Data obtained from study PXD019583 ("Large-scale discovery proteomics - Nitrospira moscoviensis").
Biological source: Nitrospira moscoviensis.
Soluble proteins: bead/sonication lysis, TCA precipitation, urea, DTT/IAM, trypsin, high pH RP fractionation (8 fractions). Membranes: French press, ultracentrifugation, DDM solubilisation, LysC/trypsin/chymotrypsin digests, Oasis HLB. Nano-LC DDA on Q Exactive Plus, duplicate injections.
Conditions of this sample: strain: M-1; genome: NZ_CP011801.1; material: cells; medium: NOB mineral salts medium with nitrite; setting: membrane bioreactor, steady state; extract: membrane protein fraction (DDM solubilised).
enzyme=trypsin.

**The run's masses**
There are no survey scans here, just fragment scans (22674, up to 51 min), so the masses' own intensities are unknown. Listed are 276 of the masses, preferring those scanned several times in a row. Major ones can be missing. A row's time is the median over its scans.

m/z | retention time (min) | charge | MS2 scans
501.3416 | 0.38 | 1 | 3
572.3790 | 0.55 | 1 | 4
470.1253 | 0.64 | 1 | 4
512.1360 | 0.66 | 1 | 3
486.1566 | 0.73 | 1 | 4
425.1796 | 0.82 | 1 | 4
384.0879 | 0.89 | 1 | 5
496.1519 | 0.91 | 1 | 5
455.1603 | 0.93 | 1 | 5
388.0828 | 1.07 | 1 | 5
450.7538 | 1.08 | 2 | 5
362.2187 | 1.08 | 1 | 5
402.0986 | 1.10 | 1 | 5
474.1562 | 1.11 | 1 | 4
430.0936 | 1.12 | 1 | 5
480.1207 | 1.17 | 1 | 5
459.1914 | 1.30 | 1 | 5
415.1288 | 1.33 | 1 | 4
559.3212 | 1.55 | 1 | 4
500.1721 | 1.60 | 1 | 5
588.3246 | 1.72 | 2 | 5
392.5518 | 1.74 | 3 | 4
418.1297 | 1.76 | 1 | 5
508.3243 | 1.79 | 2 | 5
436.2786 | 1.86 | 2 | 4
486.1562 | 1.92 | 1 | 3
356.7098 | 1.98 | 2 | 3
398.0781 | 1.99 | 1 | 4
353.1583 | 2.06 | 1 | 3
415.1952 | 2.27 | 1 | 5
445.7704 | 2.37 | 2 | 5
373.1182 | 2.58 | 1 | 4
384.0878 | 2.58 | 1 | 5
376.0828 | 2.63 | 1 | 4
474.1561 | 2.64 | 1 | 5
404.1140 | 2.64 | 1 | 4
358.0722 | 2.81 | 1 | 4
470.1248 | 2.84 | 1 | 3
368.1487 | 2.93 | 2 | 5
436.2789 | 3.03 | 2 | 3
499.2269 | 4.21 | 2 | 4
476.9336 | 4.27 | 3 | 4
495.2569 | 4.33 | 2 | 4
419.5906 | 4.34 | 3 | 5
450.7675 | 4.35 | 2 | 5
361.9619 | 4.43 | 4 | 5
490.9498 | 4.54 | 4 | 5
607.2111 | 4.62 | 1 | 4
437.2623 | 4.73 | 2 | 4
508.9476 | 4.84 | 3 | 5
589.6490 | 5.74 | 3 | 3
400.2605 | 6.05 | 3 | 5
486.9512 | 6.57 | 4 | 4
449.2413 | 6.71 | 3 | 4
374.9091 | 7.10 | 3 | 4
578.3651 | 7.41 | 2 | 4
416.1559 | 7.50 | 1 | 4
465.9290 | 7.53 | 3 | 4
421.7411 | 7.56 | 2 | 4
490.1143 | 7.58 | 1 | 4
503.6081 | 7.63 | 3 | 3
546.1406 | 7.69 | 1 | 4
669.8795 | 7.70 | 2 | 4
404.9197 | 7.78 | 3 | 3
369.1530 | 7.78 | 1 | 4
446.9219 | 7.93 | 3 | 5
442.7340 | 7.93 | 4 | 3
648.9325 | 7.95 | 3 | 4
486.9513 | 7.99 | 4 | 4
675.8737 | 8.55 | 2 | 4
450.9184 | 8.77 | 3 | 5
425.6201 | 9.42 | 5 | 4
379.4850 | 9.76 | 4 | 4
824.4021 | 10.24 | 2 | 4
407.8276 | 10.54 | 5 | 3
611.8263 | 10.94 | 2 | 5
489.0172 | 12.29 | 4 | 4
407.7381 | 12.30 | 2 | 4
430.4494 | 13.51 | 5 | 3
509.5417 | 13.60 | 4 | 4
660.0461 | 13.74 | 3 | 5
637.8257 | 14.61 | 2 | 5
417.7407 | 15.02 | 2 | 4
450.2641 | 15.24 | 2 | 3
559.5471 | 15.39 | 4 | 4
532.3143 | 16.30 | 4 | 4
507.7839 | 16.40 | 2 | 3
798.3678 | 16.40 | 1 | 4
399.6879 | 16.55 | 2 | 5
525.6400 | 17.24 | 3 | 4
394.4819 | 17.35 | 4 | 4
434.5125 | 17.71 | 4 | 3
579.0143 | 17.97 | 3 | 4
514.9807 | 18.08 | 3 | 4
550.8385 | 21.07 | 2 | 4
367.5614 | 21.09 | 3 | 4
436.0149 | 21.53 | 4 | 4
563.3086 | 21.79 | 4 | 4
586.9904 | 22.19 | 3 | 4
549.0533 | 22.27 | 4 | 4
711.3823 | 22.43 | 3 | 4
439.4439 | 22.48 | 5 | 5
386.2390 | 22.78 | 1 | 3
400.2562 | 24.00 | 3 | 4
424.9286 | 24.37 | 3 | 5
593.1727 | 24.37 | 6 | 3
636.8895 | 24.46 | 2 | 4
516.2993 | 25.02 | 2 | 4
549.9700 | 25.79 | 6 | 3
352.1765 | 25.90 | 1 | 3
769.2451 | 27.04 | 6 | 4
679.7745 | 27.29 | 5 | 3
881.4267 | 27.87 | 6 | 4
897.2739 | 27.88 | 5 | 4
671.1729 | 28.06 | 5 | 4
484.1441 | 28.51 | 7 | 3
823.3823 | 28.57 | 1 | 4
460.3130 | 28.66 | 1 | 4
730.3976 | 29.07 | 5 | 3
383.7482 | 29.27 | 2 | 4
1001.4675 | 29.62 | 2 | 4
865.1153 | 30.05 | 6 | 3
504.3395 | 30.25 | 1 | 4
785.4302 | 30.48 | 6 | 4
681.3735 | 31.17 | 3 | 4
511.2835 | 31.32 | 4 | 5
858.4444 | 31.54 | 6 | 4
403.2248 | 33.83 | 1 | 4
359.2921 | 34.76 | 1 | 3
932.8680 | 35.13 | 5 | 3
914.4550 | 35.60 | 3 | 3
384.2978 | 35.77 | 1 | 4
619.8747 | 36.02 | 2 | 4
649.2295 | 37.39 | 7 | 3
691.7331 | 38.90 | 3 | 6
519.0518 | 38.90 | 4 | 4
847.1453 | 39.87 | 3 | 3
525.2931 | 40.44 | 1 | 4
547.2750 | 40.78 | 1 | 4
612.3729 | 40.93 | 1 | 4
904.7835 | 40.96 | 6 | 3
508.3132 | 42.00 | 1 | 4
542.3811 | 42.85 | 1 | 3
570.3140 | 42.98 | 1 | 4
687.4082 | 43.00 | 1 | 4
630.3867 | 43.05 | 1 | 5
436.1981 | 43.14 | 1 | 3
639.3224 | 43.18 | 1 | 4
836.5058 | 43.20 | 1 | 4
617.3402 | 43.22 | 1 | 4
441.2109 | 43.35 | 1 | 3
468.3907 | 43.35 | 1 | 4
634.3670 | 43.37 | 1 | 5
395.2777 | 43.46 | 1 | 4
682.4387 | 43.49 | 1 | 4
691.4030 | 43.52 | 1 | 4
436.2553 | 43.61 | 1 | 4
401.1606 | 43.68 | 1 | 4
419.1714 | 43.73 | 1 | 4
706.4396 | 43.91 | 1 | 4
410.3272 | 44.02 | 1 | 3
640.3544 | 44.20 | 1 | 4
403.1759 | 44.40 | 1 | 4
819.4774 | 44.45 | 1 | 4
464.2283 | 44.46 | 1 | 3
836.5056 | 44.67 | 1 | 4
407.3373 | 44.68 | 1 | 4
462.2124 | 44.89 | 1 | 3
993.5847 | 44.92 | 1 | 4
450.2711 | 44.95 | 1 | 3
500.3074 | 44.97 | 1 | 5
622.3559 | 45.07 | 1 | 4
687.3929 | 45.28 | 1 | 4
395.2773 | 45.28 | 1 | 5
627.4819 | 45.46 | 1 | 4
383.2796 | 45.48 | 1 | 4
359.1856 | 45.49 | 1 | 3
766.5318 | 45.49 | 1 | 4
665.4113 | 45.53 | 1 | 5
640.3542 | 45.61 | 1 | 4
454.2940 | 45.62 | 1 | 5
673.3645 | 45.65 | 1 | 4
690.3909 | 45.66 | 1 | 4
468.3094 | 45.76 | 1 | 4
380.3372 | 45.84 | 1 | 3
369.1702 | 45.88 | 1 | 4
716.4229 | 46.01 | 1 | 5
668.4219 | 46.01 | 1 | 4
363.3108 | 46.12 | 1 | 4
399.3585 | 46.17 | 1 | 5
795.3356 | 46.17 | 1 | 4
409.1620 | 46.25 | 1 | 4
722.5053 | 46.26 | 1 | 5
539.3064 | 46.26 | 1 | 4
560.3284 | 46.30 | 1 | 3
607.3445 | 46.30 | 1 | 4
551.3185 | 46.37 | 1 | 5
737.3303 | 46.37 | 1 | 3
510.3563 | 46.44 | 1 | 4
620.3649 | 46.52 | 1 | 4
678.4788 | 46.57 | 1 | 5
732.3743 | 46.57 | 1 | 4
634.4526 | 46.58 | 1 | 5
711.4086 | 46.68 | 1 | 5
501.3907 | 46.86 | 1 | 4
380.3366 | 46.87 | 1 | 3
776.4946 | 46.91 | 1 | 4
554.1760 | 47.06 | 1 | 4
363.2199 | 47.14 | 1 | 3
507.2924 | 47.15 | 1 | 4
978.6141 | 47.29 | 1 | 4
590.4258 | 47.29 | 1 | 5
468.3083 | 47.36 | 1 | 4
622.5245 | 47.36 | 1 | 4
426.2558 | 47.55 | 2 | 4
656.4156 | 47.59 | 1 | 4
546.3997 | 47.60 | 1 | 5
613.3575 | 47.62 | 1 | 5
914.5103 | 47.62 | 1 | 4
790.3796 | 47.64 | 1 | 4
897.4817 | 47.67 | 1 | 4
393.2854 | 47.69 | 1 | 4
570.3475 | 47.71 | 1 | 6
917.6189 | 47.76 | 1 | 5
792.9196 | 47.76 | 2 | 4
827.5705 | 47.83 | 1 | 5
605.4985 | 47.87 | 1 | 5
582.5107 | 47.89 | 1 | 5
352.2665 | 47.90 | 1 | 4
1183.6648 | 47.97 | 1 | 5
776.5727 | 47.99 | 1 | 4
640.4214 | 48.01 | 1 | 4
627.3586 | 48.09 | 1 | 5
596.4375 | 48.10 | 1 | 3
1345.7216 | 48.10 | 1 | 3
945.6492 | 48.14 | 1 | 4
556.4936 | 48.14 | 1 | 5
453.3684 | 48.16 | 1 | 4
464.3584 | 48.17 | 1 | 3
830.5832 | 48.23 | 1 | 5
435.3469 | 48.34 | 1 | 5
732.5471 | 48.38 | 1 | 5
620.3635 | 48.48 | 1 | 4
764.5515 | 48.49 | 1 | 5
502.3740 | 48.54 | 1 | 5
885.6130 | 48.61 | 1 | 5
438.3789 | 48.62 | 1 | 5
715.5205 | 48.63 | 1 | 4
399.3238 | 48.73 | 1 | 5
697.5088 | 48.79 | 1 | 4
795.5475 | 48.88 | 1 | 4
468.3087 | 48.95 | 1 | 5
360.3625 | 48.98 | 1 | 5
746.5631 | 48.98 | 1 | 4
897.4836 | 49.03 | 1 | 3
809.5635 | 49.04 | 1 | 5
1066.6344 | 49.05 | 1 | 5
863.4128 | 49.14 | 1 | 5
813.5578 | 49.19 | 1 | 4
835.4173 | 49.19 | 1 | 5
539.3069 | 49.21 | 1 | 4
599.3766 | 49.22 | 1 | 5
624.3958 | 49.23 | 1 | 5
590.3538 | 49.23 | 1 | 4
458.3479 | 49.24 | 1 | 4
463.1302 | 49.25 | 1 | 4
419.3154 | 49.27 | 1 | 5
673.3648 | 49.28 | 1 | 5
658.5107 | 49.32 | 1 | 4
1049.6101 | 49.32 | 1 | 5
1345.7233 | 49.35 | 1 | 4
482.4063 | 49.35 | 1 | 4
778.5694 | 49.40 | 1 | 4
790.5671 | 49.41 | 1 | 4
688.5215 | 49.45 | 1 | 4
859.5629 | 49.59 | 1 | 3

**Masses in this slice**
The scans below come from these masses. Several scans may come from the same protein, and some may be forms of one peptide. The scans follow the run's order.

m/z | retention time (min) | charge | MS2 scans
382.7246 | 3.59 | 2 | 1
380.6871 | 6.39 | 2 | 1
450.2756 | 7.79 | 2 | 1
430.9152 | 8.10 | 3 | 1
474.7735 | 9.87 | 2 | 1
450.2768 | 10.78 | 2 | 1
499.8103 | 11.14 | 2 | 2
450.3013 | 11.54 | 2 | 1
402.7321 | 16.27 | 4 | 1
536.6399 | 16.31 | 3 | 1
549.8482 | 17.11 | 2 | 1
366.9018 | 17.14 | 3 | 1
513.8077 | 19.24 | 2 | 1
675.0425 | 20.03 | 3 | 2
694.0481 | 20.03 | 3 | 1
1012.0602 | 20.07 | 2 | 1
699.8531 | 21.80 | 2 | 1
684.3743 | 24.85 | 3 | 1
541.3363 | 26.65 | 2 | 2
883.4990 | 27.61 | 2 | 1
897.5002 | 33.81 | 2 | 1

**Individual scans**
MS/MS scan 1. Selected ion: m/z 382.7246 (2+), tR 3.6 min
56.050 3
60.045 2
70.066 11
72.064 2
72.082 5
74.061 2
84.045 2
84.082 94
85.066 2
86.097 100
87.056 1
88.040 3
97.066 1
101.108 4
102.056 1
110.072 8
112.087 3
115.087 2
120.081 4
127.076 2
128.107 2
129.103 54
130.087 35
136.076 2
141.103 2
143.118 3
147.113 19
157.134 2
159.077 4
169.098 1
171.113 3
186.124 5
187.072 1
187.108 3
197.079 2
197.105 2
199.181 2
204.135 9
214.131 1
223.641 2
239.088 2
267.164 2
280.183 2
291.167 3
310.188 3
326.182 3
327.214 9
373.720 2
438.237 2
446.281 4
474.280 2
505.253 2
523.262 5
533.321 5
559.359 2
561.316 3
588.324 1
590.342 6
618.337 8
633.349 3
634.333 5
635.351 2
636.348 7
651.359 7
Matches:
1. LGRFSGK, very strong
Source protein: Large ribosomal subunit protein uL23 (rplW, A0A0K2G9I7)
What each peak is: 147.113 [y1] | 204.135 [y2] | 291.167 [y3] | 438.237 [y4] | 651.359 [y6] | 326.182 [y6²⁺] | 171.113 [b2] | 327.214 [b3] | 474.280 [b4] | 561.316 [b5] | 618.337 [b6] | 129.103 [y1-H2O] | 130.087 [y1-NH3] | 186.124 [y2-H2O] | 187.108 [y2-NH3] | 633.349 [y6-H2O] | 634.333 [y6-NH3] | 310.188 [b3-NH3] | 143.118 [a2] | 533.321 [a5] | 590.342 [a6] | 373.720 [prec-H2O²⁺] | 214.131 [internal GR] | 60.045 [immonium S] | 84.082 [immonium K-NH3] | 86.097 [immonium L/I] | 101.108 [immonium K] | 112.087 [immonium R-NH3] | 120.081 [immonium F]

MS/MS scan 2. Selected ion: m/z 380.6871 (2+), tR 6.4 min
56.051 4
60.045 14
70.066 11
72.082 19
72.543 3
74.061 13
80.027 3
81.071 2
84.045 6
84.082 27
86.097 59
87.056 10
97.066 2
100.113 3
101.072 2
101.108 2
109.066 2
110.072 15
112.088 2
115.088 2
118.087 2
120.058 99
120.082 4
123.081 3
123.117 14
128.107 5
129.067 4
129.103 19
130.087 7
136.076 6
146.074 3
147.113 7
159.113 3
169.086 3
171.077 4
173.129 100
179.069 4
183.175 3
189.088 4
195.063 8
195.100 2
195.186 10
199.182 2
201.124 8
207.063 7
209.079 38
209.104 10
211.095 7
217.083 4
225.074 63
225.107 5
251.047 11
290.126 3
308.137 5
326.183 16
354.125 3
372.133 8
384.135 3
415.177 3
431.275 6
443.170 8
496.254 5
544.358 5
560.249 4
Matches: unassigned

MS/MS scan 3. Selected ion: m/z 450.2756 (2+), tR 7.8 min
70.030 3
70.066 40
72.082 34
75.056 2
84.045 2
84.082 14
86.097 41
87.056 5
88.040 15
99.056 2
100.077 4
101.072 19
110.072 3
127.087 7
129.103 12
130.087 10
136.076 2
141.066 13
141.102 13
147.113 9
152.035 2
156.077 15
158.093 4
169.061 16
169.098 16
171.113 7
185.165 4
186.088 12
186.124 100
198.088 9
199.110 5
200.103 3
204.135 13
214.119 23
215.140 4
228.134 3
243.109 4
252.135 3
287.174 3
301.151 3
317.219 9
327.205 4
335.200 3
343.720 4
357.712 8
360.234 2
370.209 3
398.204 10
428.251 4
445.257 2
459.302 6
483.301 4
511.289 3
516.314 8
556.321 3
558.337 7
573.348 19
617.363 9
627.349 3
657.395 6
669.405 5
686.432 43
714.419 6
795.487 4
Matches:
1. NVLNVRGK, very strong
Source protein: Large ribosomal subunit protein uL23 (rplW, A0A0K2G9I7)
What each peak is: 147.113 [y1] | 204.135 [y2] | 360.234 [y3] | 459.302 [y4] | 573.348 [y5] | 287.174 [y5²⁺] | 686.432 [y6] | 343.720 [y6²⁺] | 214.119 [b2] | 327.205 [b3] | 129.103 [y1-H2O] | 130.087 [y1-NH3] | 556.321 [y5-NH3] | 669.405 [y6-NH3] | 87.056 [a1] | 186.124 [a2] | 228.134 [internal LN] | 483.301 [internal LNVR] | 72.082 [immonium V] | 84.082 [immonium K-NH3] | 86.097 [immonium L/I]

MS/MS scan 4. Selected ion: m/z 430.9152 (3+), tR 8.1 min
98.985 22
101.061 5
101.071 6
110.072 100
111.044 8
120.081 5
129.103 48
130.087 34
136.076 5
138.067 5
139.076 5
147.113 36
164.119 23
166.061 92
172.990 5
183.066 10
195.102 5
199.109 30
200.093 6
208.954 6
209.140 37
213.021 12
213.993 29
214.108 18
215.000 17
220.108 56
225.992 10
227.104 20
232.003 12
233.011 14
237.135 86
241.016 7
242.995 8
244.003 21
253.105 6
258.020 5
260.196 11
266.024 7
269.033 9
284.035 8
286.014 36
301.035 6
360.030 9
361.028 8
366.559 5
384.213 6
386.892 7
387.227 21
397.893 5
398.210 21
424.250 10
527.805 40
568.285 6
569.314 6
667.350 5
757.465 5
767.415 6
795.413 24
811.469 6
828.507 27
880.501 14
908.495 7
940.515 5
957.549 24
Matches:
1. VHPEANRVQIK, very strong
Source protein: Large ribosomal subunit protein uL23 (rplW, A0A0K2G9I7)
What each peak is: 147.113 [y1] | 260.196 [y2] | 757.465 [y6] | 828.507 [y7] | 957.549 [y8] | 527.805 [y9²⁺] | 397.893 [y10³⁺] | 237.135 [b2] | 129.103 [y1-H2O] | 130.087 [y1-NH3] | 940.515 [y8-NH3] | 209.140 [a2] | 568.285 [internal PEANR] | 667.350 [internal PEANRV] | 101.071 [immonium Q] | 110.072 [immonium H]

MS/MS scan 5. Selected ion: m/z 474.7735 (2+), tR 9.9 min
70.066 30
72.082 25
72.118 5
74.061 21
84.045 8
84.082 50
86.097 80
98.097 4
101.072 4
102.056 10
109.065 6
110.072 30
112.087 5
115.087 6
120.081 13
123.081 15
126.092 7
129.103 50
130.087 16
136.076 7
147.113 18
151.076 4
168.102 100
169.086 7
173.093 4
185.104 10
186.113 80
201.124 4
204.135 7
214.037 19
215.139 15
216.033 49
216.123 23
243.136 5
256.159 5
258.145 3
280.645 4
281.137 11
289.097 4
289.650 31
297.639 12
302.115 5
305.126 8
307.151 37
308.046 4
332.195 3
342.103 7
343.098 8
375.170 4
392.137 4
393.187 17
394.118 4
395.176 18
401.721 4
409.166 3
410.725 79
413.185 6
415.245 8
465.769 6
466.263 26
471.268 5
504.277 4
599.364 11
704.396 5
Matches:
1. (fo)-RLGRFSGK, weak
Source protein: Large ribosomal subunit protein uL23 (rplW, A0A0K2G9I7), if the peptide is right
What each peak is: 147.113 [y1] | 204.135 [y2] | 185.104 [b1] | 256.159 [b4²⁺] | 401.721 [b7²⁺] | 129.103 [y1-H2O] | 130.087 [y1-NH3] | 465.769 [prec-H2O²⁺] | 466.263 [prec-NH3²⁺] | 84.082 [immonium K-NH3] | 86.097 [immonium L/I] | 112.087 [immonium R-NH3] | 120.081 [immonium F]

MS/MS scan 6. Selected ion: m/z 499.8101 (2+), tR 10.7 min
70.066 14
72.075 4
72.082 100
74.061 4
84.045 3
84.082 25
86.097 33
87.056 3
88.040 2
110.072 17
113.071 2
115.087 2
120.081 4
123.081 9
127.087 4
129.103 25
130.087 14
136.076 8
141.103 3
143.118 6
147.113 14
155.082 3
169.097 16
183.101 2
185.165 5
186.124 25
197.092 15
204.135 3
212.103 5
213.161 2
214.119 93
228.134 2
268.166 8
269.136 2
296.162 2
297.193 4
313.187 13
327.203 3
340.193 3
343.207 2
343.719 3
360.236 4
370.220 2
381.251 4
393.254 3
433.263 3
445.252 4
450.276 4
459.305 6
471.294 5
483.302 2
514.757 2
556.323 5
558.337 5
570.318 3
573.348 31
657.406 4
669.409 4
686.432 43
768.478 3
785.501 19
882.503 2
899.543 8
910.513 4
Against scan 3, this peptide measures about 99.07 Da heavier. Recurring here: scan 3's y1, y2, y3, y4, y5, y6 and y6²⁺. Moved by the same mass: that scan's b2 to 313.187 (b3 here).
Matches:
1. VNVLNVRGK, very strong
Source protein: Large ribosomal subunit protein uL23 (rplW, A0A0K2G9I7)
What each peak is: 147.113 [y1] | 204.135 [y2] | 360.236 [y3] | 459.305 [y4] | 573.348 [y5] | 686.432 [y6] | 343.719 [y6²⁺] | 785.501 [y7] | 393.254 [y7²⁺] | 899.543 [y8] | 450.276 [y8²⁺] | 214.119 [b2] | 313.187 [b3] | 129.103 [y1-H2O] | 130.087 [y1-NH3] | 343.207 [y3-NH3] | 556.323 [y5-NH3] | 669.409 [y6-NH3] | 768.478 [y7-NH3] | 197.092 [b2-NH3] | 296.162 [b3-NH3] | 186.124 [a2] | 185.165 [internal VL-CO] | 213.161 [internal VL] | 228.134 [internal LN] | 327.203 [internal NVL] | 370.220 [internal NVR] | 483.302 [internal LNVR] | 72.082 [immonium V] | 84.082 [immonium K-NH3] | 86.097 [immonium L/I] | 87.056 [immonium N]

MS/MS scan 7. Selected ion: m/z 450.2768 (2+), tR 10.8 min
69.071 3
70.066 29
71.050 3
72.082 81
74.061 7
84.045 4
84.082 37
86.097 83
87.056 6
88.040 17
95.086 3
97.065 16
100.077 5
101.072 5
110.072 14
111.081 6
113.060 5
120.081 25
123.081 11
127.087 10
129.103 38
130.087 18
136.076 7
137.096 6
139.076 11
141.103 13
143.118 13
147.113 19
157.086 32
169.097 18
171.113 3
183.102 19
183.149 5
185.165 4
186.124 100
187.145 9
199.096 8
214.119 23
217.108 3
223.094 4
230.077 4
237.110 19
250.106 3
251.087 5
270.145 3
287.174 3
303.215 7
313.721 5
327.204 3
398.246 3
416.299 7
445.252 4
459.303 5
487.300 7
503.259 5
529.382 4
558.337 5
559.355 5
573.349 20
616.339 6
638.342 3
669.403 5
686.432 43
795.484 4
The same precursor as scan 3, but 3 min later. Recurring here: that scan's b2, b3, y1, y4, y5, y5²⁺ and y6.
Matches:
1. NVLNVRGK, strong
Source protein: Large ribosomal subunit protein uL23 (rplW, A0A0K2G9I7)
What each peak is: 147.113 [y1] | 459.303 [y4] | 573.349 [y5] | 287.174 [y5²⁺] | 686.432 [y6] | 214.119 [b2] | 327.204 [b3] | 129.103 [y1-H2O] | 130.087 [y1-NH3] | 669.403 [y6-NH3] | 87.056 [a1] | 186.124 [a2] | 72.082 [immonium V] | 84.082 [immonium K-NH3] | 86.097 [immonium L/I]

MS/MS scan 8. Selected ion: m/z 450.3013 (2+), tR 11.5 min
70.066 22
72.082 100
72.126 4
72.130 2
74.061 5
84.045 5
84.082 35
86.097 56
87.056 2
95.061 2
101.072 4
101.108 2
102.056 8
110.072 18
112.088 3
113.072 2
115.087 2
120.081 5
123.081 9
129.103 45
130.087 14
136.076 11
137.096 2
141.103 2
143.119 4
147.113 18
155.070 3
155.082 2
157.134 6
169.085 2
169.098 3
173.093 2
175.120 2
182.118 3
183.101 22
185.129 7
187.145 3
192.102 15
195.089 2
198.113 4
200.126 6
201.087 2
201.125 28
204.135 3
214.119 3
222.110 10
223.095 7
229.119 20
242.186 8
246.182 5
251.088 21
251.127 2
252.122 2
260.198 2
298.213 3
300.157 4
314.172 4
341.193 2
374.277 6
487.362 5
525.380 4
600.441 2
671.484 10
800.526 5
Matches:
1. VEALLKVK, very strong
Source protein: Large ribosomal subunit protein uL23 (rplW, A0A0K2G9I7)
What each peak is: 147.113 [y1] | 246.182 [y2] | 374.277 [y3] | 487.362 [y4] | 600.441 [y5] | 671.484 [y6] | 800.526 [y7] | 229.119 [b2] | 300.157 [b3] | 129.103 [y1-H2O] | 130.087 [y1-NH3] | 201.125 [a2] | 157.134 [internal AL-CO] | 173.093 [internal EA-CO] | 185.129 [internal AL] | 201.087 [internal EA] | 242.186 [internal LK] | 298.213 [internal ALL] | 314.172 [internal EAL] | 72.082 [immonium V] | 84.045 [immonium E-H2O] | 84.082 [immonium K-NH3] | 86.097 [immonium L/I] | 101.108 [immonium K] | 102.056 [immonium E]

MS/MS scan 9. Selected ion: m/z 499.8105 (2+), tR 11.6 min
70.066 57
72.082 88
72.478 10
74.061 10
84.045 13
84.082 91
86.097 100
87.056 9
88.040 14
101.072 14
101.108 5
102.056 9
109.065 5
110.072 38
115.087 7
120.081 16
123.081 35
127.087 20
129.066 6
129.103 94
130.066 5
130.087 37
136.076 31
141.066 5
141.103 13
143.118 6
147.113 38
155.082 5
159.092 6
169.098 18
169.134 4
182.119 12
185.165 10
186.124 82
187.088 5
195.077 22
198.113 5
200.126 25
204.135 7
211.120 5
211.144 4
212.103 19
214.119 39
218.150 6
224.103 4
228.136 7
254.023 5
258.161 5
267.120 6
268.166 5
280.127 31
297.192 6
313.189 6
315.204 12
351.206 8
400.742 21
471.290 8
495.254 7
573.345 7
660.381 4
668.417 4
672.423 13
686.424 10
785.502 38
Same precursor as scan 6. Recurring here: that scan's b2, b3, y1, y2, y5 and y7.
Matches:
1. VNVLNVRGK, strong
Source protein: Large ribosomal subunit protein uL23 (rplW, A0A0K2G9I7)
What each peak is: 147.113 [y1] | 204.135 [y2] | 573.345 [y5] | 785.502 [y7] | 214.119 [b2] | 313.189 [b3] | 129.103 [y1-H2O] | 130.087 [y1-NH3] | 186.124 [a2] | 72.082 [immonium V] | 84.082 [immonium K-NH3] | 86.097 [immonium L/I] | 87.056 [immonium N] | 101.108 [immonium K]

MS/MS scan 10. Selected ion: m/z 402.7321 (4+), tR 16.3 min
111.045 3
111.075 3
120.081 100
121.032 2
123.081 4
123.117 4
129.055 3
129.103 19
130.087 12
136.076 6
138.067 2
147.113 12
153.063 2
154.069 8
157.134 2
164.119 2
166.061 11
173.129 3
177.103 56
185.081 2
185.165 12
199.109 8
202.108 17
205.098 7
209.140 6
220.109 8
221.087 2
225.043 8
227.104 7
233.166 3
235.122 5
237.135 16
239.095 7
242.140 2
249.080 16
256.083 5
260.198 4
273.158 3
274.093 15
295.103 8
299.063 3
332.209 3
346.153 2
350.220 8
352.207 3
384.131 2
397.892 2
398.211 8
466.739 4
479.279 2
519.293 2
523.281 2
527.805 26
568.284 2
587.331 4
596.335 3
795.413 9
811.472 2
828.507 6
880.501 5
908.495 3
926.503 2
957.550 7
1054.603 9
Relative to scan 4, this peptide measures about 317.18 Da heavier. The peaks in common include scan 4's y1, y2, y7, y8, y9²⁺ and y10³⁺.
Matches:
1. GFIVHPEANRVQIK, very strong
Source protein: Large ribosomal subunit protein uL23 (rplW, A0A0K2G9I7)
What each peak is: 147.113 [y1] | 260.198 [y2] | 828.507 [y7] | 957.550 [y8] | 479.279 [y8²⁺] | 1054.603 [y9] | 527.805 [y9²⁺] | 352.207 [y9³⁺] | 596.335 [y10²⁺] | 397.892 [y10³⁺] | 205.098 [b2] | 129.103 [y1-H2O] | 130.087 [y1-NH3] | 519.293 [y9-NH3²⁺] | 587.331 [y10-H2O²⁺] | 177.103 [a2] | 199.109 [internal PE-CO] | 209.140 [internal VH-CO] | 227.104 [internal PE] | 235.122 [internal HP] | 237.135 [internal VH] | 350.220 [internal IVH] | 568.284 [internal PEANR] | 120.081 [immonium F]

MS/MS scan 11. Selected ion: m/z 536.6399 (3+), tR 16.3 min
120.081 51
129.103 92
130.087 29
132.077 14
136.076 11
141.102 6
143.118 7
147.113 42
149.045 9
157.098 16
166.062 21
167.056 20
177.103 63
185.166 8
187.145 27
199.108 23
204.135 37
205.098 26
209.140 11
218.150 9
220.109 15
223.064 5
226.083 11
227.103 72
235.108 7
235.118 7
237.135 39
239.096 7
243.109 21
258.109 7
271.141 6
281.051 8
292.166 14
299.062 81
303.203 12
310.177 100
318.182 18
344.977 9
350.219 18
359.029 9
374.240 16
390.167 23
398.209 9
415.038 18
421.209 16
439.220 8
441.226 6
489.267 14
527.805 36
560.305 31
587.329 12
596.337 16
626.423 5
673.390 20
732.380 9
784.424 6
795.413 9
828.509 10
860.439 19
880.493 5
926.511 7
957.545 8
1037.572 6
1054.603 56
The same neutral mass as scan 10, at another charge and at about the same time. The peaks in common include scan 10's b2, y1, y7, y8, y9, y9²⁺ and y10²⁺.
Matches:
1. GFIVHPEANRVQIK, very strong
Source protein: Large ribosomal subunit protein uL23 (rplW, A0A0K2G9I7)
What each peak is: 147.113 [y1] | 828.509 [y7] | 957.545 [y8] | 1054.603 [y9] | 527.805 [y9²⁺] | 596.337 [y10²⁺] | 205.098 [b2] | 318.182 [b3] | 129.103 [y1-H2O] | 130.087 [y1-NH3] | 1037.572 [y9-NH3] | 587.329 [y10-H2O²⁺] | 177.103 [a2] | 350.219 [internal IVH] | 120.081 [immonium F]

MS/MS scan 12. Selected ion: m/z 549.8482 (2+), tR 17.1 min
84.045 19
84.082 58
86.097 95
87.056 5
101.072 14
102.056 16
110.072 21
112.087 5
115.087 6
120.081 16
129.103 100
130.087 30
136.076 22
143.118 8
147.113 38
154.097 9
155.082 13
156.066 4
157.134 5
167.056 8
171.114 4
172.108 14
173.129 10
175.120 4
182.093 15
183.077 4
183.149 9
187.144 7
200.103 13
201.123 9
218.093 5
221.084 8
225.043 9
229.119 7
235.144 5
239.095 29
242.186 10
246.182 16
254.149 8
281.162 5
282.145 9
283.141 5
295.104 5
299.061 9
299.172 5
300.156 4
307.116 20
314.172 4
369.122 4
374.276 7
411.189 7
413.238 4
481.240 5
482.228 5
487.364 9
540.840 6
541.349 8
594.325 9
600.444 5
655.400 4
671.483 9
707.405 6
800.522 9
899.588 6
Relative to scan 8, the neutral mass is about 199.09 Da heavier. Shared peaks include that scan's y1, y2, y3, y4, y5, y6 and y7.
Matches:
1. QAVEALLKVK, very strong
Source protein: Large ribosomal subunit protein uL23 (rplW, A0A0K2G9I7)
What each peak is: 147.113 [y1] | 246.182 [y2] | 374.276 [y3] | 487.364 [y4] | 600.444 [y5] | 671.483 [y6] | 800.522 [y7] | 899.588 [y8] | 200.103 [b2] | 299.172 [b3] | 129.103 [y1-H2O] | 130.087 [y1-NH3] | 182.093 [b2-H2O] | 183.077 [b2-NH3] | 281.162 [b3-H2O] | 282.145 [b3-NH3] | 411.189 [b4-NH3] | 481.240 [b5-H2O] | 482.228 [b5-NH3] | 594.325 [b6-H2O] | 707.405 [b7-H2O] | 101.072 [a1] | 172.108 [a2] | 540.840 [prec-H2O²⁺] | 143.118 [internal AV-CO] | 171.114 [internal AV] | 201.123 [internal VE-CO] | 229.119 [internal VE] | 242.186 [internal LK] | 300.156 [internal AVE] | 314.172 [internal EAL] | 413.238 [internal VEAL] | 84.045 [immonium E-H2O] | 84.082 [immonium K-NH3] | 86.097 [immonium L/I] | 102.056 [immonium E]

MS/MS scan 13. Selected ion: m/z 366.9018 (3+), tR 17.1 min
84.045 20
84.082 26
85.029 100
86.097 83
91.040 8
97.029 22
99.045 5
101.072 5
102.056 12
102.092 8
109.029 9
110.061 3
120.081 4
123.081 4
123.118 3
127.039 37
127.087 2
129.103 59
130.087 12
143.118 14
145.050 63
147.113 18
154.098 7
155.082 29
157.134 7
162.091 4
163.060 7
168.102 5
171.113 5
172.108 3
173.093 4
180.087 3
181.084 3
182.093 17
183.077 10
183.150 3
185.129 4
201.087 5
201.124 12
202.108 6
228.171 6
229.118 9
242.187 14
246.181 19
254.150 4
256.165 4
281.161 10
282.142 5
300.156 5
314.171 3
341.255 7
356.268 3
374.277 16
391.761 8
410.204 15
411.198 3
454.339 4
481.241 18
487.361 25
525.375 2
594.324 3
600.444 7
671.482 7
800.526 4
The same neutral mass as scan 12, at another charge and at about the same time. Recurring here: scan 12's y1, y2, y3, y4, y5, y6 and y7.
Matches:
1. QAVEALLKVK, very strong
Source protein: Large ribosomal subunit protein uL23 (rplW, A0A0K2G9I7)
What each peak is: 147.113 [y1] | 246.181 [y2] | 374.277 [y3] | 487.361 [y4] | 600.444 [y5] | 671.482 [y6] | 800.526 [y7] | 129.103 [y1-H2O] | 130.087 [y1-NH3] | 228.171 [y2-H2O] | 356.268 [y3-H2O] | 391.761 [y7-H2O²⁺] | 182.093 [b2-H2O] | 183.077 [b2-NH3] | 281.161 [b3-H2O] | 282.142 [b3-NH3] | 410.204 [b4-H2O] | 481.241 [b5-H2O] | 594.324 [b6-H2O] | 101.072 [a1] | 172.108 [a2] | 300.156 [internal AVE] | 314.171 [internal EAL] | 341.255 [internal LKV] | 454.339 [internal LLKV] | 84.045 [immonium E-H2O] | 84.082 [immonium K-NH3] | 86.097 [immonium L/I] | 102.056 [immonium E]

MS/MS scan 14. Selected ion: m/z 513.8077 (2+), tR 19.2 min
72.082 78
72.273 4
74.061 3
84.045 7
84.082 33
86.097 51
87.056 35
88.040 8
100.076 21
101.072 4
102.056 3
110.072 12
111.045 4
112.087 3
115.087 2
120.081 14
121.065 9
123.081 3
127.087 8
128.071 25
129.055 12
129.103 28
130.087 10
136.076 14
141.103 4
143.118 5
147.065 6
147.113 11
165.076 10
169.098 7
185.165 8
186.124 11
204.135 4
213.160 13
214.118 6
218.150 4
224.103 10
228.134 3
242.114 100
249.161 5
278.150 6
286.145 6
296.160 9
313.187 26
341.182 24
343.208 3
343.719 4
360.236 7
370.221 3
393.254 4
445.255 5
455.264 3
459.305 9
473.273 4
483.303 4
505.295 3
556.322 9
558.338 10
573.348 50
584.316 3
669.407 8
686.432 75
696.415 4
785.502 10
Relative to scan 9, the neutral mass is about 27.99 Da heavier. Recurring here: that scan's y1, y2, y5 and y7. Shifted by that mass: that scan's b2 to 242.114, b3 to 341.182.
Matches:
1. (fo)-VNVLNVRGK, strong
Source protein: Large ribosomal subunit protein uL23 (rplW, A0A0K2G9I7)
What each peak is: 147.113 [y1] | 204.135 [y2] | 360.236 [y3] | 459.305 [y4] | 573.348 [y5] | 686.432 [y6] | 343.719 [y6²⁺] | 785.502 [y7] | 393.254 [y7²⁺] | 128.071 [b1] | 242.114 [b2] | 341.182 [b3] | 129.103 [y1-H2O] | 130.087 [y1-NH3] | 186.124 [y2-H2O] | 343.208 [y3-NH3] | 556.322 [y5-NH3] | 669.407 [y6-NH3] | 224.103 [b2-H2O] | 100.076 [a1] | 214.118 [a2] | 313.187 [a3] | 505.295 [prec-NH3²⁺] | 185.165 [internal VL-CO] | 213.160 [internal VL] | 228.134 [internal LN] | 370.221 [internal NVR] | 483.303 [internal LNVR] | 72.082 [immonium V] | 84.082 [immonium K-NH3] | 86.097 [immonium L/I] | 87.056 [immonium N] | 112.087 [immonium R-NH3]

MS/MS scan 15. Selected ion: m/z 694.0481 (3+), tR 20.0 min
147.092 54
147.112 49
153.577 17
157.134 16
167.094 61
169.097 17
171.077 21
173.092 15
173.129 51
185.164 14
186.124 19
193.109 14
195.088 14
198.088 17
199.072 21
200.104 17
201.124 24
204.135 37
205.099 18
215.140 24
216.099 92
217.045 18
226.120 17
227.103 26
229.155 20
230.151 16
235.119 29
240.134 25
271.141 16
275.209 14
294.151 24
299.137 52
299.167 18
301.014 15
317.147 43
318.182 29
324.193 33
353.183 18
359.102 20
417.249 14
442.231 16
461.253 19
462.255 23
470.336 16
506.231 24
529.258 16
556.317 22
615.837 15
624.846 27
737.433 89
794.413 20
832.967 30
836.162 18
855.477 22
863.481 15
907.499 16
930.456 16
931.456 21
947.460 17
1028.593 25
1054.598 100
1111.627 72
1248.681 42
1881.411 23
Matches:
1. TNTVGFIVHPEANRVQIK(cam), very weak
Source protein: Large ribosomal subunit protein uL23 (rplW, A0A0K2G9I7), if the peptide is right
What each peak is: 204.135 [y1] | 1111.627 [y9] | 556.317 [y9²⁺] | 1248.681 [y10] | 624.846 [y10²⁺] | 832.967 [y14²⁺] | 216.099 [b2] | 317.147 [b3] | 186.124 [y1-H2O] | 615.837 [y10-H2O²⁺] | 198.088 [b2-H2O] | 199.072 [b2-NH3] | 299.137 [b3-H2O] | 318.182 [internal GFI] | 417.249 [internal VGFI]

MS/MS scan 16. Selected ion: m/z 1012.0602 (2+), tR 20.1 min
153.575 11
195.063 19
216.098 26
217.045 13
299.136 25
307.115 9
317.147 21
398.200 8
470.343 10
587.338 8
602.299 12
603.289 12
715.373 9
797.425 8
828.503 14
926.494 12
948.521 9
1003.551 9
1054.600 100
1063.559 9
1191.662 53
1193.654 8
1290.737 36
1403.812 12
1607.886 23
Matches:
1. TNTVGFIVHPEANRVQIK, strong
Source protein: Large ribosomal subunit protein uL23 (rplW, A0A0K2G9I7)
What each peak is: 828.503 [y7] | 1054.600 [y9] | 1191.662 [y10] | 1290.737 [y11] | 1403.812 [y12] | 1607.886 [y14] | 216.098 [b2] | 317.147 [b3] | 587.338 [y10-H2O²⁺] | 299.136 [b3-H2O] | 398.200 [b4-H2O] | 602.299 [b6-H2O] | 715.373 [b7-H2O] | 1003.551 [prec-NH3²⁺]

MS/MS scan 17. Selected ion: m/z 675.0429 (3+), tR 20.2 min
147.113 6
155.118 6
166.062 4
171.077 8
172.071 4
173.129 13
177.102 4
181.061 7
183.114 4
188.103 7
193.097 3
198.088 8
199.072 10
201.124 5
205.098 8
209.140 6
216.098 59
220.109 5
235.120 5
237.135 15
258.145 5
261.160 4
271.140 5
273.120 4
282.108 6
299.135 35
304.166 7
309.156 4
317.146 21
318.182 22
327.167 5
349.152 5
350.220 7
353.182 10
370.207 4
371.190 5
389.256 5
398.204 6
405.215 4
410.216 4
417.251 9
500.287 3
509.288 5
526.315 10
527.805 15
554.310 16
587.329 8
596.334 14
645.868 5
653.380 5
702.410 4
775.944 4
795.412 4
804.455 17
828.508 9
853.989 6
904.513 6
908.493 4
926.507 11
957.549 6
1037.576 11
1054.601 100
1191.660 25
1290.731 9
The same neutral mass as scan 16, at another charge and at about the same time. The peaks in common include scan 16's b2, b3, y7, y9, y10 and y11.
Matches:
1. TNTVGFIVHPEANRVQIK, very strong
Source protein: Large ribosomal subunit protein uL23 (rplW, A0A0K2G9I7)
What each peak is: 147.113 [y1] | 828.508 [y7] | 957.549 [y8] | 1054.601 [y9] | 527.805 [y9²⁺] | 1191.660 [y10] | 596.334 [y10²⁺] | 1290.731 [y11] | 645.868 [y11²⁺] | 702.410 [y12²⁺] | 775.944 [y13²⁺] | 804.455 [y14²⁺] | 853.989 [y15²⁺] | 904.513 [y16²⁺] | 216.098 [b2] | 317.146 [b3] | 1037.576 [y9-NH3] | 587.329 [y10-H2O²⁺] | 198.088 [b2-H2O] | 199.072 [b2-NH3] | 299.135 [b3-H2O] | 398.204 [b4-H2O] | 188.103 [a2] | 173.129 [internal TV-CO] | 177.102 [internal GF-CO] | 183.114 [internal TV-H2O] | 201.124 [internal TV] | 205.098 [internal GF] | 209.140 [internal VH-CO] | 235.120 [internal HP] | 237.135 [internal VH] | 258.145 [internal TVG] | 261.160 [internal FI] | 304.166 [internal VGF] | 318.182 [internal GFI] | 350.220 [internal IVH] | 405.215 [internal TVGF] | 417.251 [internal VGFI]

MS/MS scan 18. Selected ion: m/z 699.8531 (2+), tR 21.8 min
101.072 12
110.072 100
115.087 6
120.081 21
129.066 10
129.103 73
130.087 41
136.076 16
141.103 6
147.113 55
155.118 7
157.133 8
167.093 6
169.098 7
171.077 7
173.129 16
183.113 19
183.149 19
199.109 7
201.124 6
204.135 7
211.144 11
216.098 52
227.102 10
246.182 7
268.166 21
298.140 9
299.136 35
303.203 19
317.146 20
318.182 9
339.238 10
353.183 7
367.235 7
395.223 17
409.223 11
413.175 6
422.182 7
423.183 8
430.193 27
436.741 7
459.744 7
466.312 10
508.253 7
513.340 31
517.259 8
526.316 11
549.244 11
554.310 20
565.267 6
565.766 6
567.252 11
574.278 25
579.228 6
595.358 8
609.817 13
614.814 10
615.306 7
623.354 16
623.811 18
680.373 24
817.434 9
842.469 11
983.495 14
Relative to scan 16, this peptide measures about 624.41 Da lighter. Shared peaks include scan 16's b2 and b3. Shifted by that mass: that scan's y9 to 430.193 (y4 here), y10 to 567.252 (y5 here).
Matches:
1. TNTVGFIVHPEAN, moderate
Source protein: Large ribosomal subunit protein uL23 (rplW, A0A0K2G9I7), if the peptide is right
What each peak is: 430.193 [y4] | 567.252 [y5] | 983.495 [y9] | 216.098 [b2] | 317.146 [b3] | 549.244 [y5-H2O] | 299.136 [b3-H2O] | 298.140 [internal PEA] | 318.182 [internal GFI] | 110.072 [immonium H] | 120.081 [immonium F]

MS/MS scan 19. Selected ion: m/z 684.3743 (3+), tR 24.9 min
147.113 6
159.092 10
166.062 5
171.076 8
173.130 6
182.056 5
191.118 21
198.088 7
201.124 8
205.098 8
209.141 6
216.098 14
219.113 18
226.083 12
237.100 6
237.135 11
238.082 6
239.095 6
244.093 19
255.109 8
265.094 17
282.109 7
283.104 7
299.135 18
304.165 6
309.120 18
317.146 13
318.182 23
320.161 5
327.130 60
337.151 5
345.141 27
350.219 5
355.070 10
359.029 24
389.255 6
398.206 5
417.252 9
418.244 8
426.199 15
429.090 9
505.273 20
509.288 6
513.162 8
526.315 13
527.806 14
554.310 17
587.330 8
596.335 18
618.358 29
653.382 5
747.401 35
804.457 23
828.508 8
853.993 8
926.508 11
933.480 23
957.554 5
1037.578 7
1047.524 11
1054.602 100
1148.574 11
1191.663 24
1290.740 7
Against scan 17, this peptide measures about 27.99 Da heavier. Shared peaks include scan 17's y8, y9, y9²⁺, y10, y10²⁺, y11, y14²⁺ and y15²⁺. Shifted by that mass: that scan's b2 to 244.093, b3 to 345.141.
Matches:
1. (fo)-TNTVGFIVHPEANRVQIK, strong
Source protein: Large ribosomal subunit protein uL23 (rplW, A0A0K2G9I7)
What each peak is: 147.113 [y1] | 828.508 [y7] | 957.554 [y8] | 1054.602 [y9] | 527.806 [y9²⁺] | 1191.663 [y10] | 596.335 [y10²⁺] | 1290.740 [y11] | 804.457 [y14²⁺] | 853.993 [y15²⁺] | 244.093 [b2] | 345.141 [b3] | 1037.578 [y9-NH3] | 587.330 [y10-H2O²⁺] | 226.083 [b2-H2O] | 327.130 [b3-H2O] | 426.199 [b4-H2O] | 216.098 [a2] | 317.146 [a3] | 173.130 [internal TV-CO] | 201.124 [internal TV] | 205.098 [internal GF] | 209.141 [internal VH-CO] | 237.135 [internal VH] | 304.165 [internal VGF] | 318.182 [internal GFI] | 350.219 [internal IVH] | 417.252 [internal VGFI]

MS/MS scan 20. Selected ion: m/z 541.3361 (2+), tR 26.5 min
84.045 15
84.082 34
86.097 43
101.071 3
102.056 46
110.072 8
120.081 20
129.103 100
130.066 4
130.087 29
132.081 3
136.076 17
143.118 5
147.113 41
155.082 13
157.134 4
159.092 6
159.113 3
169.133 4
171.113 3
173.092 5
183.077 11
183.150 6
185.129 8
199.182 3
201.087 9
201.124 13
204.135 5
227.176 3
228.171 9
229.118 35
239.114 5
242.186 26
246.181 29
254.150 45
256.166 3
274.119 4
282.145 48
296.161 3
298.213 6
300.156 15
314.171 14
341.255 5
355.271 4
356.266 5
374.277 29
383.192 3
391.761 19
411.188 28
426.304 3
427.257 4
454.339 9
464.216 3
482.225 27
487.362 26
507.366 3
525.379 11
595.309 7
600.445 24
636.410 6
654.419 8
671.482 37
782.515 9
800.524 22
Compared with scan 12, the neutral mass is about 17.02 Da lighter. The peaks in common include that scan's y1, y2, y3, y4, y5, y6 and y7. Moved by the same mass: that scan's b2 to 183.077, b3 to 282.145.
Matches:
1. (pyro)-QAVEALLKVK, very strong
Source protein: Large ribosomal subunit protein uL23 (rplW, A0A0K2G9I7)
What each peak is: 147.113 [y1] | 246.181 [y2] | 374.277 [y3] | 487.362 [y4] | 600.445 [y5] | 671.482 [y6] | 800.524 [y7] | 183.077 [b2] | 282.145 [b3] | 411.188 [b4] | 482.225 [b5] | 595.309 [b6] | 129.103 [y1-H2O] | 130.087 [y1-NH3] | 228.171 [y2-H2O] | 356.266 [y3-H2O] | 782.515 [y7-H2O] | 391.761 [y7-H2O²⁺] | 464.216 [b5-H2O] | 84.045 [a1] | 155.082 [a2] | 254.150 [a3] | 383.192 [a4] | 143.118 [internal AV-CO] | 157.134 [internal AL-CO] | 171.113 [internal AV] | 173.092 [internal EA-CO] | 185.129 [internal AL] | 199.182 [internal LL-CO] | 201.087 [internal EA] | 201.124 [internal VE-CO] | 227.176 [internal LL] | 229.118 [internal VE] | 242.186 [internal LK] | 296.161 [internal EAL-H2O] | 298.213 [internal ALL] | 300.156 [internal AVE] | 314.171 [internal EAL] | 341.255 [internal LKV] | 355.271 [internal LLK] | 427.257 [internal EALL] | 454.339 [internal LLKV] | 84.082 [immonium K-NH3] | 86.097 [immonium L/I] | 101.071 [immonium Q] | 102.056 [immonium E]

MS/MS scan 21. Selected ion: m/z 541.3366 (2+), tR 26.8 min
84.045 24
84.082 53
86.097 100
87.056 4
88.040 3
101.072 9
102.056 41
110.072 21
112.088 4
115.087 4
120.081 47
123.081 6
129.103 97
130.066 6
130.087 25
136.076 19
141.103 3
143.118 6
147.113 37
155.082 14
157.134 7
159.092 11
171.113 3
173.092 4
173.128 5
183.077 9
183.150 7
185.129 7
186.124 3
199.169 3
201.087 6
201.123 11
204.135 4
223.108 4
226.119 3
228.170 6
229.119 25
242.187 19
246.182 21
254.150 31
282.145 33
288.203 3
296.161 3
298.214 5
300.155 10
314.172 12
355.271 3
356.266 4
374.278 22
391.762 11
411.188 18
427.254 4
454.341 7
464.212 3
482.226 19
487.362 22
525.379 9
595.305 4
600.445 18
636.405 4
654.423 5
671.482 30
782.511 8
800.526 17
Same precursor as scan 20 and at about the same time. The peaks in common include scan 20's b6, y1, y2, y3, y4, y5, y6 and y7.
Matches:
1. (pyro)-QAVEALLKVK, very strong
Source protein: Large ribosomal subunit protein uL23 (rplW, A0A0K2G9I7)
What each peak is: 147.113 [y1] | 246.182 [y2] | 374.278 [y3] | 487.362 [y4] | 600.445 [y5] | 671.482 [y6] | 800.526 [y7] | 183.077 [b2] | 282.145 [b3] | 411.188 [b4] | 482.226 [b5] | 595.305 [b6] | 129.103 [y1-H2O] | 130.087 [y1-NH3] | 228.170 [y2-H2O] | 356.266 [y3-H2O] | 782.511 [y7-H2O] | 391.762 [y7-H2O²⁺] | 464.212 [b5-H2O] | 84.045 [a1] | 155.082 [a2] | 254.150 [a3] | 143.118 [internal AV-CO] | 157.134 [internal AL-CO] | 171.113 [internal AV] | 173.092 [internal EA-CO] | 185.129 [internal AL] | 201.087 [internal EA] | 201.123 [internal VE-CO] | 229.119 [internal VE] | 242.187 [internal LK] | 296.161 [internal EAL-H2O] | 298.214 [internal ALL] | 300.155 [internal AVE] | 314.172 [internal EAL] | 355.271 [internal LLK] | 427.254 [internal EALL] | 454.341 [internal LLKV] | 84.082 [immonium K-NH3] | 86.097 [immonium L/I] | 101.072 [immonium Q] | 102.056 [immonium E]

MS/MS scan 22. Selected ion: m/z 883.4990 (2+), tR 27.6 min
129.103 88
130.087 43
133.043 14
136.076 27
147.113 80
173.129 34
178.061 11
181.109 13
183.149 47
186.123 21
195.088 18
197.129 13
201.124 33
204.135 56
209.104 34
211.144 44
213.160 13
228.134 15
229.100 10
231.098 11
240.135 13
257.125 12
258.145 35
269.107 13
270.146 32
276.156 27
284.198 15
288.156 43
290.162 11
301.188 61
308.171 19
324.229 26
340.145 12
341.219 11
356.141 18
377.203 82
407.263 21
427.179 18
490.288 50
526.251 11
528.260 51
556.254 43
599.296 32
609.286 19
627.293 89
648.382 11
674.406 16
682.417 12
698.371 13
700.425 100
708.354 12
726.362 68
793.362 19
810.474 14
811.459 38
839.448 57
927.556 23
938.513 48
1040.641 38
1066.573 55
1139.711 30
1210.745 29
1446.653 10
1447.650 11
Matches:
1. SLSMHAVLVQPLLTEK, very strong
Source protein: Large ribosomal subunit protein uL23 (rplW, A0A0K2G9I7)
What each peak is: 147.113 [y1] | 276.156 [y2] | 377.203 [y3] | 490.288 [y4] | 700.425 [y6] | 927.556 [y8] | 1040.641 [y9] | 1139.711 [y10] | 1210.745 [y11] | 674.406 [y12²⁺] | 201.124 [b2] | 288.156 [b3] | 556.254 [b5] | 627.293 [b6] | 726.362 [b7] | 839.448 [b8] | 938.513 [b9] | 1066.573 [b10] | 129.103 [y1-H2O] | 130.087 [y1-NH3] | 258.145 [y2-H2O] | 682.417 [y6-H2O] | 810.474 [y7-H2O] | 811.459 [y7-NH3] | 270.146 [b3-H2O] | 609.286 [b6-H2O] | 708.354 [b7-H2O] | 173.129 [a2] | 528.260 [a5] | 599.296 [a6] | 698.371 [a7] | 181.109 [internal HA-CO] | 183.149 [internal PL-CO] | 209.104 [internal HA] | 211.144 [internal PL] | 213.160 [internal VL] | 228.134 [internal VQ] | 231.098 [internal TE] | 269.107 [internal MH] | 284.198 [internal AVL] | 308.171 [internal HAV] | 324.229 [internal PLL] | 340.145 [internal MHA] | 341.219 [internal LVQ] | 356.141 [internal SMH] | 427.179 [internal SMHA]

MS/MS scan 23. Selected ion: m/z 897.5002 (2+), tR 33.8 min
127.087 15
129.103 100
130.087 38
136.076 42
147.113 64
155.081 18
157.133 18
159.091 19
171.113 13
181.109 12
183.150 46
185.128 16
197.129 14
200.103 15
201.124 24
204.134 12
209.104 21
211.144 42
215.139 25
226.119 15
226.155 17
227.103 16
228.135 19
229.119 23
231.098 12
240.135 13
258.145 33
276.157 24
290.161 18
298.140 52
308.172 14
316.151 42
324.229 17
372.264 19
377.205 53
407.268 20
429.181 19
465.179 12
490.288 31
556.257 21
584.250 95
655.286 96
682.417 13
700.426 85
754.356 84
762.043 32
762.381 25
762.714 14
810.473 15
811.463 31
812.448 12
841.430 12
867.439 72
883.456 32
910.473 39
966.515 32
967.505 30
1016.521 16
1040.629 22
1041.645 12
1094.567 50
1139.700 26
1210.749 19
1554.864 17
Compared with scan 22, the neutral mass is about 28.00 Da heavier. The peaks in common include scan 22's y1, y2, y3, y4, y6, y9, y10 and y11. Moved by the same mass: scan 22's b2 to 229.119, b3 to 316.151, b5 to 584.250, b6 to 655.286, b7 to 754.356.
Matches:
1. (fo)-SLSMHAVLVQPLLTEK, strong
Source protein: Large ribosomal subunit protein uL23 (rplW, A0A0K2G9I7)
What each peak is: 147.113 [y1] | 276.157 [y2] | 377.205 [y3] | 490.288 [y4] | 700.426 [y6] | 1040.629 [y9] | 1139.700 [y10] | 1210.749 [y11] | 229.119 [b2] | 316.151 [b3] | 584.250 [b5] | 655.286 [b6] | 754.356 [b7] | 867.439 [b8] | 966.515 [b9] | 1094.567 [b10] | 129.103 [y1-H2O] | 130.087 [y1-NH3] | 258.145 [y2-H2O] | 682.417 [y6-H2O] | 810.473 [y7-H2O] | 811.463 [y7-NH3] | 298.140 [b3-H2O] | 429.181 [b4-H2O] | 201.124 [a2] | 556.257 [a5] | 171.113 [internal AV] | 181.109 [internal HA-CO] | 183.150 [internal PL-CO] | 197.129 [internal LT-H2O] | 209.104 [internal HA] | 211.144 [internal PL] | 215.139 [internal LT] | 226.119 [internal QP] | 228.135 [internal VQ] | 231.098 [internal TE] | 308.172 [internal HAV] | 324.229 [internal PLL]

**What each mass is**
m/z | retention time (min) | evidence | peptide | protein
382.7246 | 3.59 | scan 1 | LGRFSGK | rplW
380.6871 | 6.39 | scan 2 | unlabelled | -
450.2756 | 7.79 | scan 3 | NVLNVRGK | rplW
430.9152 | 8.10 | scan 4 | VHPEANRVQIK | rplW
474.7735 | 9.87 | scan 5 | (fo)-RLGRFSGK (only a guess) | rplW, if the peptide is right
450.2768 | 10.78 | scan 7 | NVLNVRGK | rplW
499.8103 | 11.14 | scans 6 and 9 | VNVLNVRGK | rplW
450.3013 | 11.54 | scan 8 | VEALLKVK | rplW
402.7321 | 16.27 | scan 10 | GFIVHPEANRVQIK | rplW
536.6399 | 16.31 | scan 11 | GFIVHPEANRVQIK | rplW
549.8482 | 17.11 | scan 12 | QAVEALLKVK | rplW
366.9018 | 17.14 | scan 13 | QAVEALLKVK | rplW
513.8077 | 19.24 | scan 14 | (fo)-VNVLNVRGK | rplW
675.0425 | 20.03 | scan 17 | TNTVGFIVHPEANRVQIK | rplW
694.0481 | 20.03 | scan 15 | TNTVGFIVHPEANRVQIK(cam) (only a guess) | rplW, if the peptide is right
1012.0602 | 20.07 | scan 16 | TNTVGFIVHPEANRVQIK | rplW
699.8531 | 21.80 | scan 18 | TNTVGFIVHPEAN (uncertain) | rplW, if the peptide is right
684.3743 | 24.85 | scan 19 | (fo)-TNTVGFIVHPEANRVQIK | rplW
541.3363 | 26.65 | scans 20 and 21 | (pyro)-QAVEALLKVK | rplW
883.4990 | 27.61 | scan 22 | SLSMHAVLVQPLLTEK | rplW
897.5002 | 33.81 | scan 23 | (fo)-SLSMHAVLVQPLLTEK | rplW

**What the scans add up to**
- Scans 1, 3, 4, 6, 7, 8, 9, 10, 11, 12, 13, 14, 16, 17, 19, 20, 21, 22 and 23: 9 peptides of Large ribosomal subunit protein uL23 (rplW, A0A0K2G9I7). These scans cover residues 2-17, 25-52, 56-64 and 68-74 of its 97 residues. Scans 5, 15 and 18 may belong here too.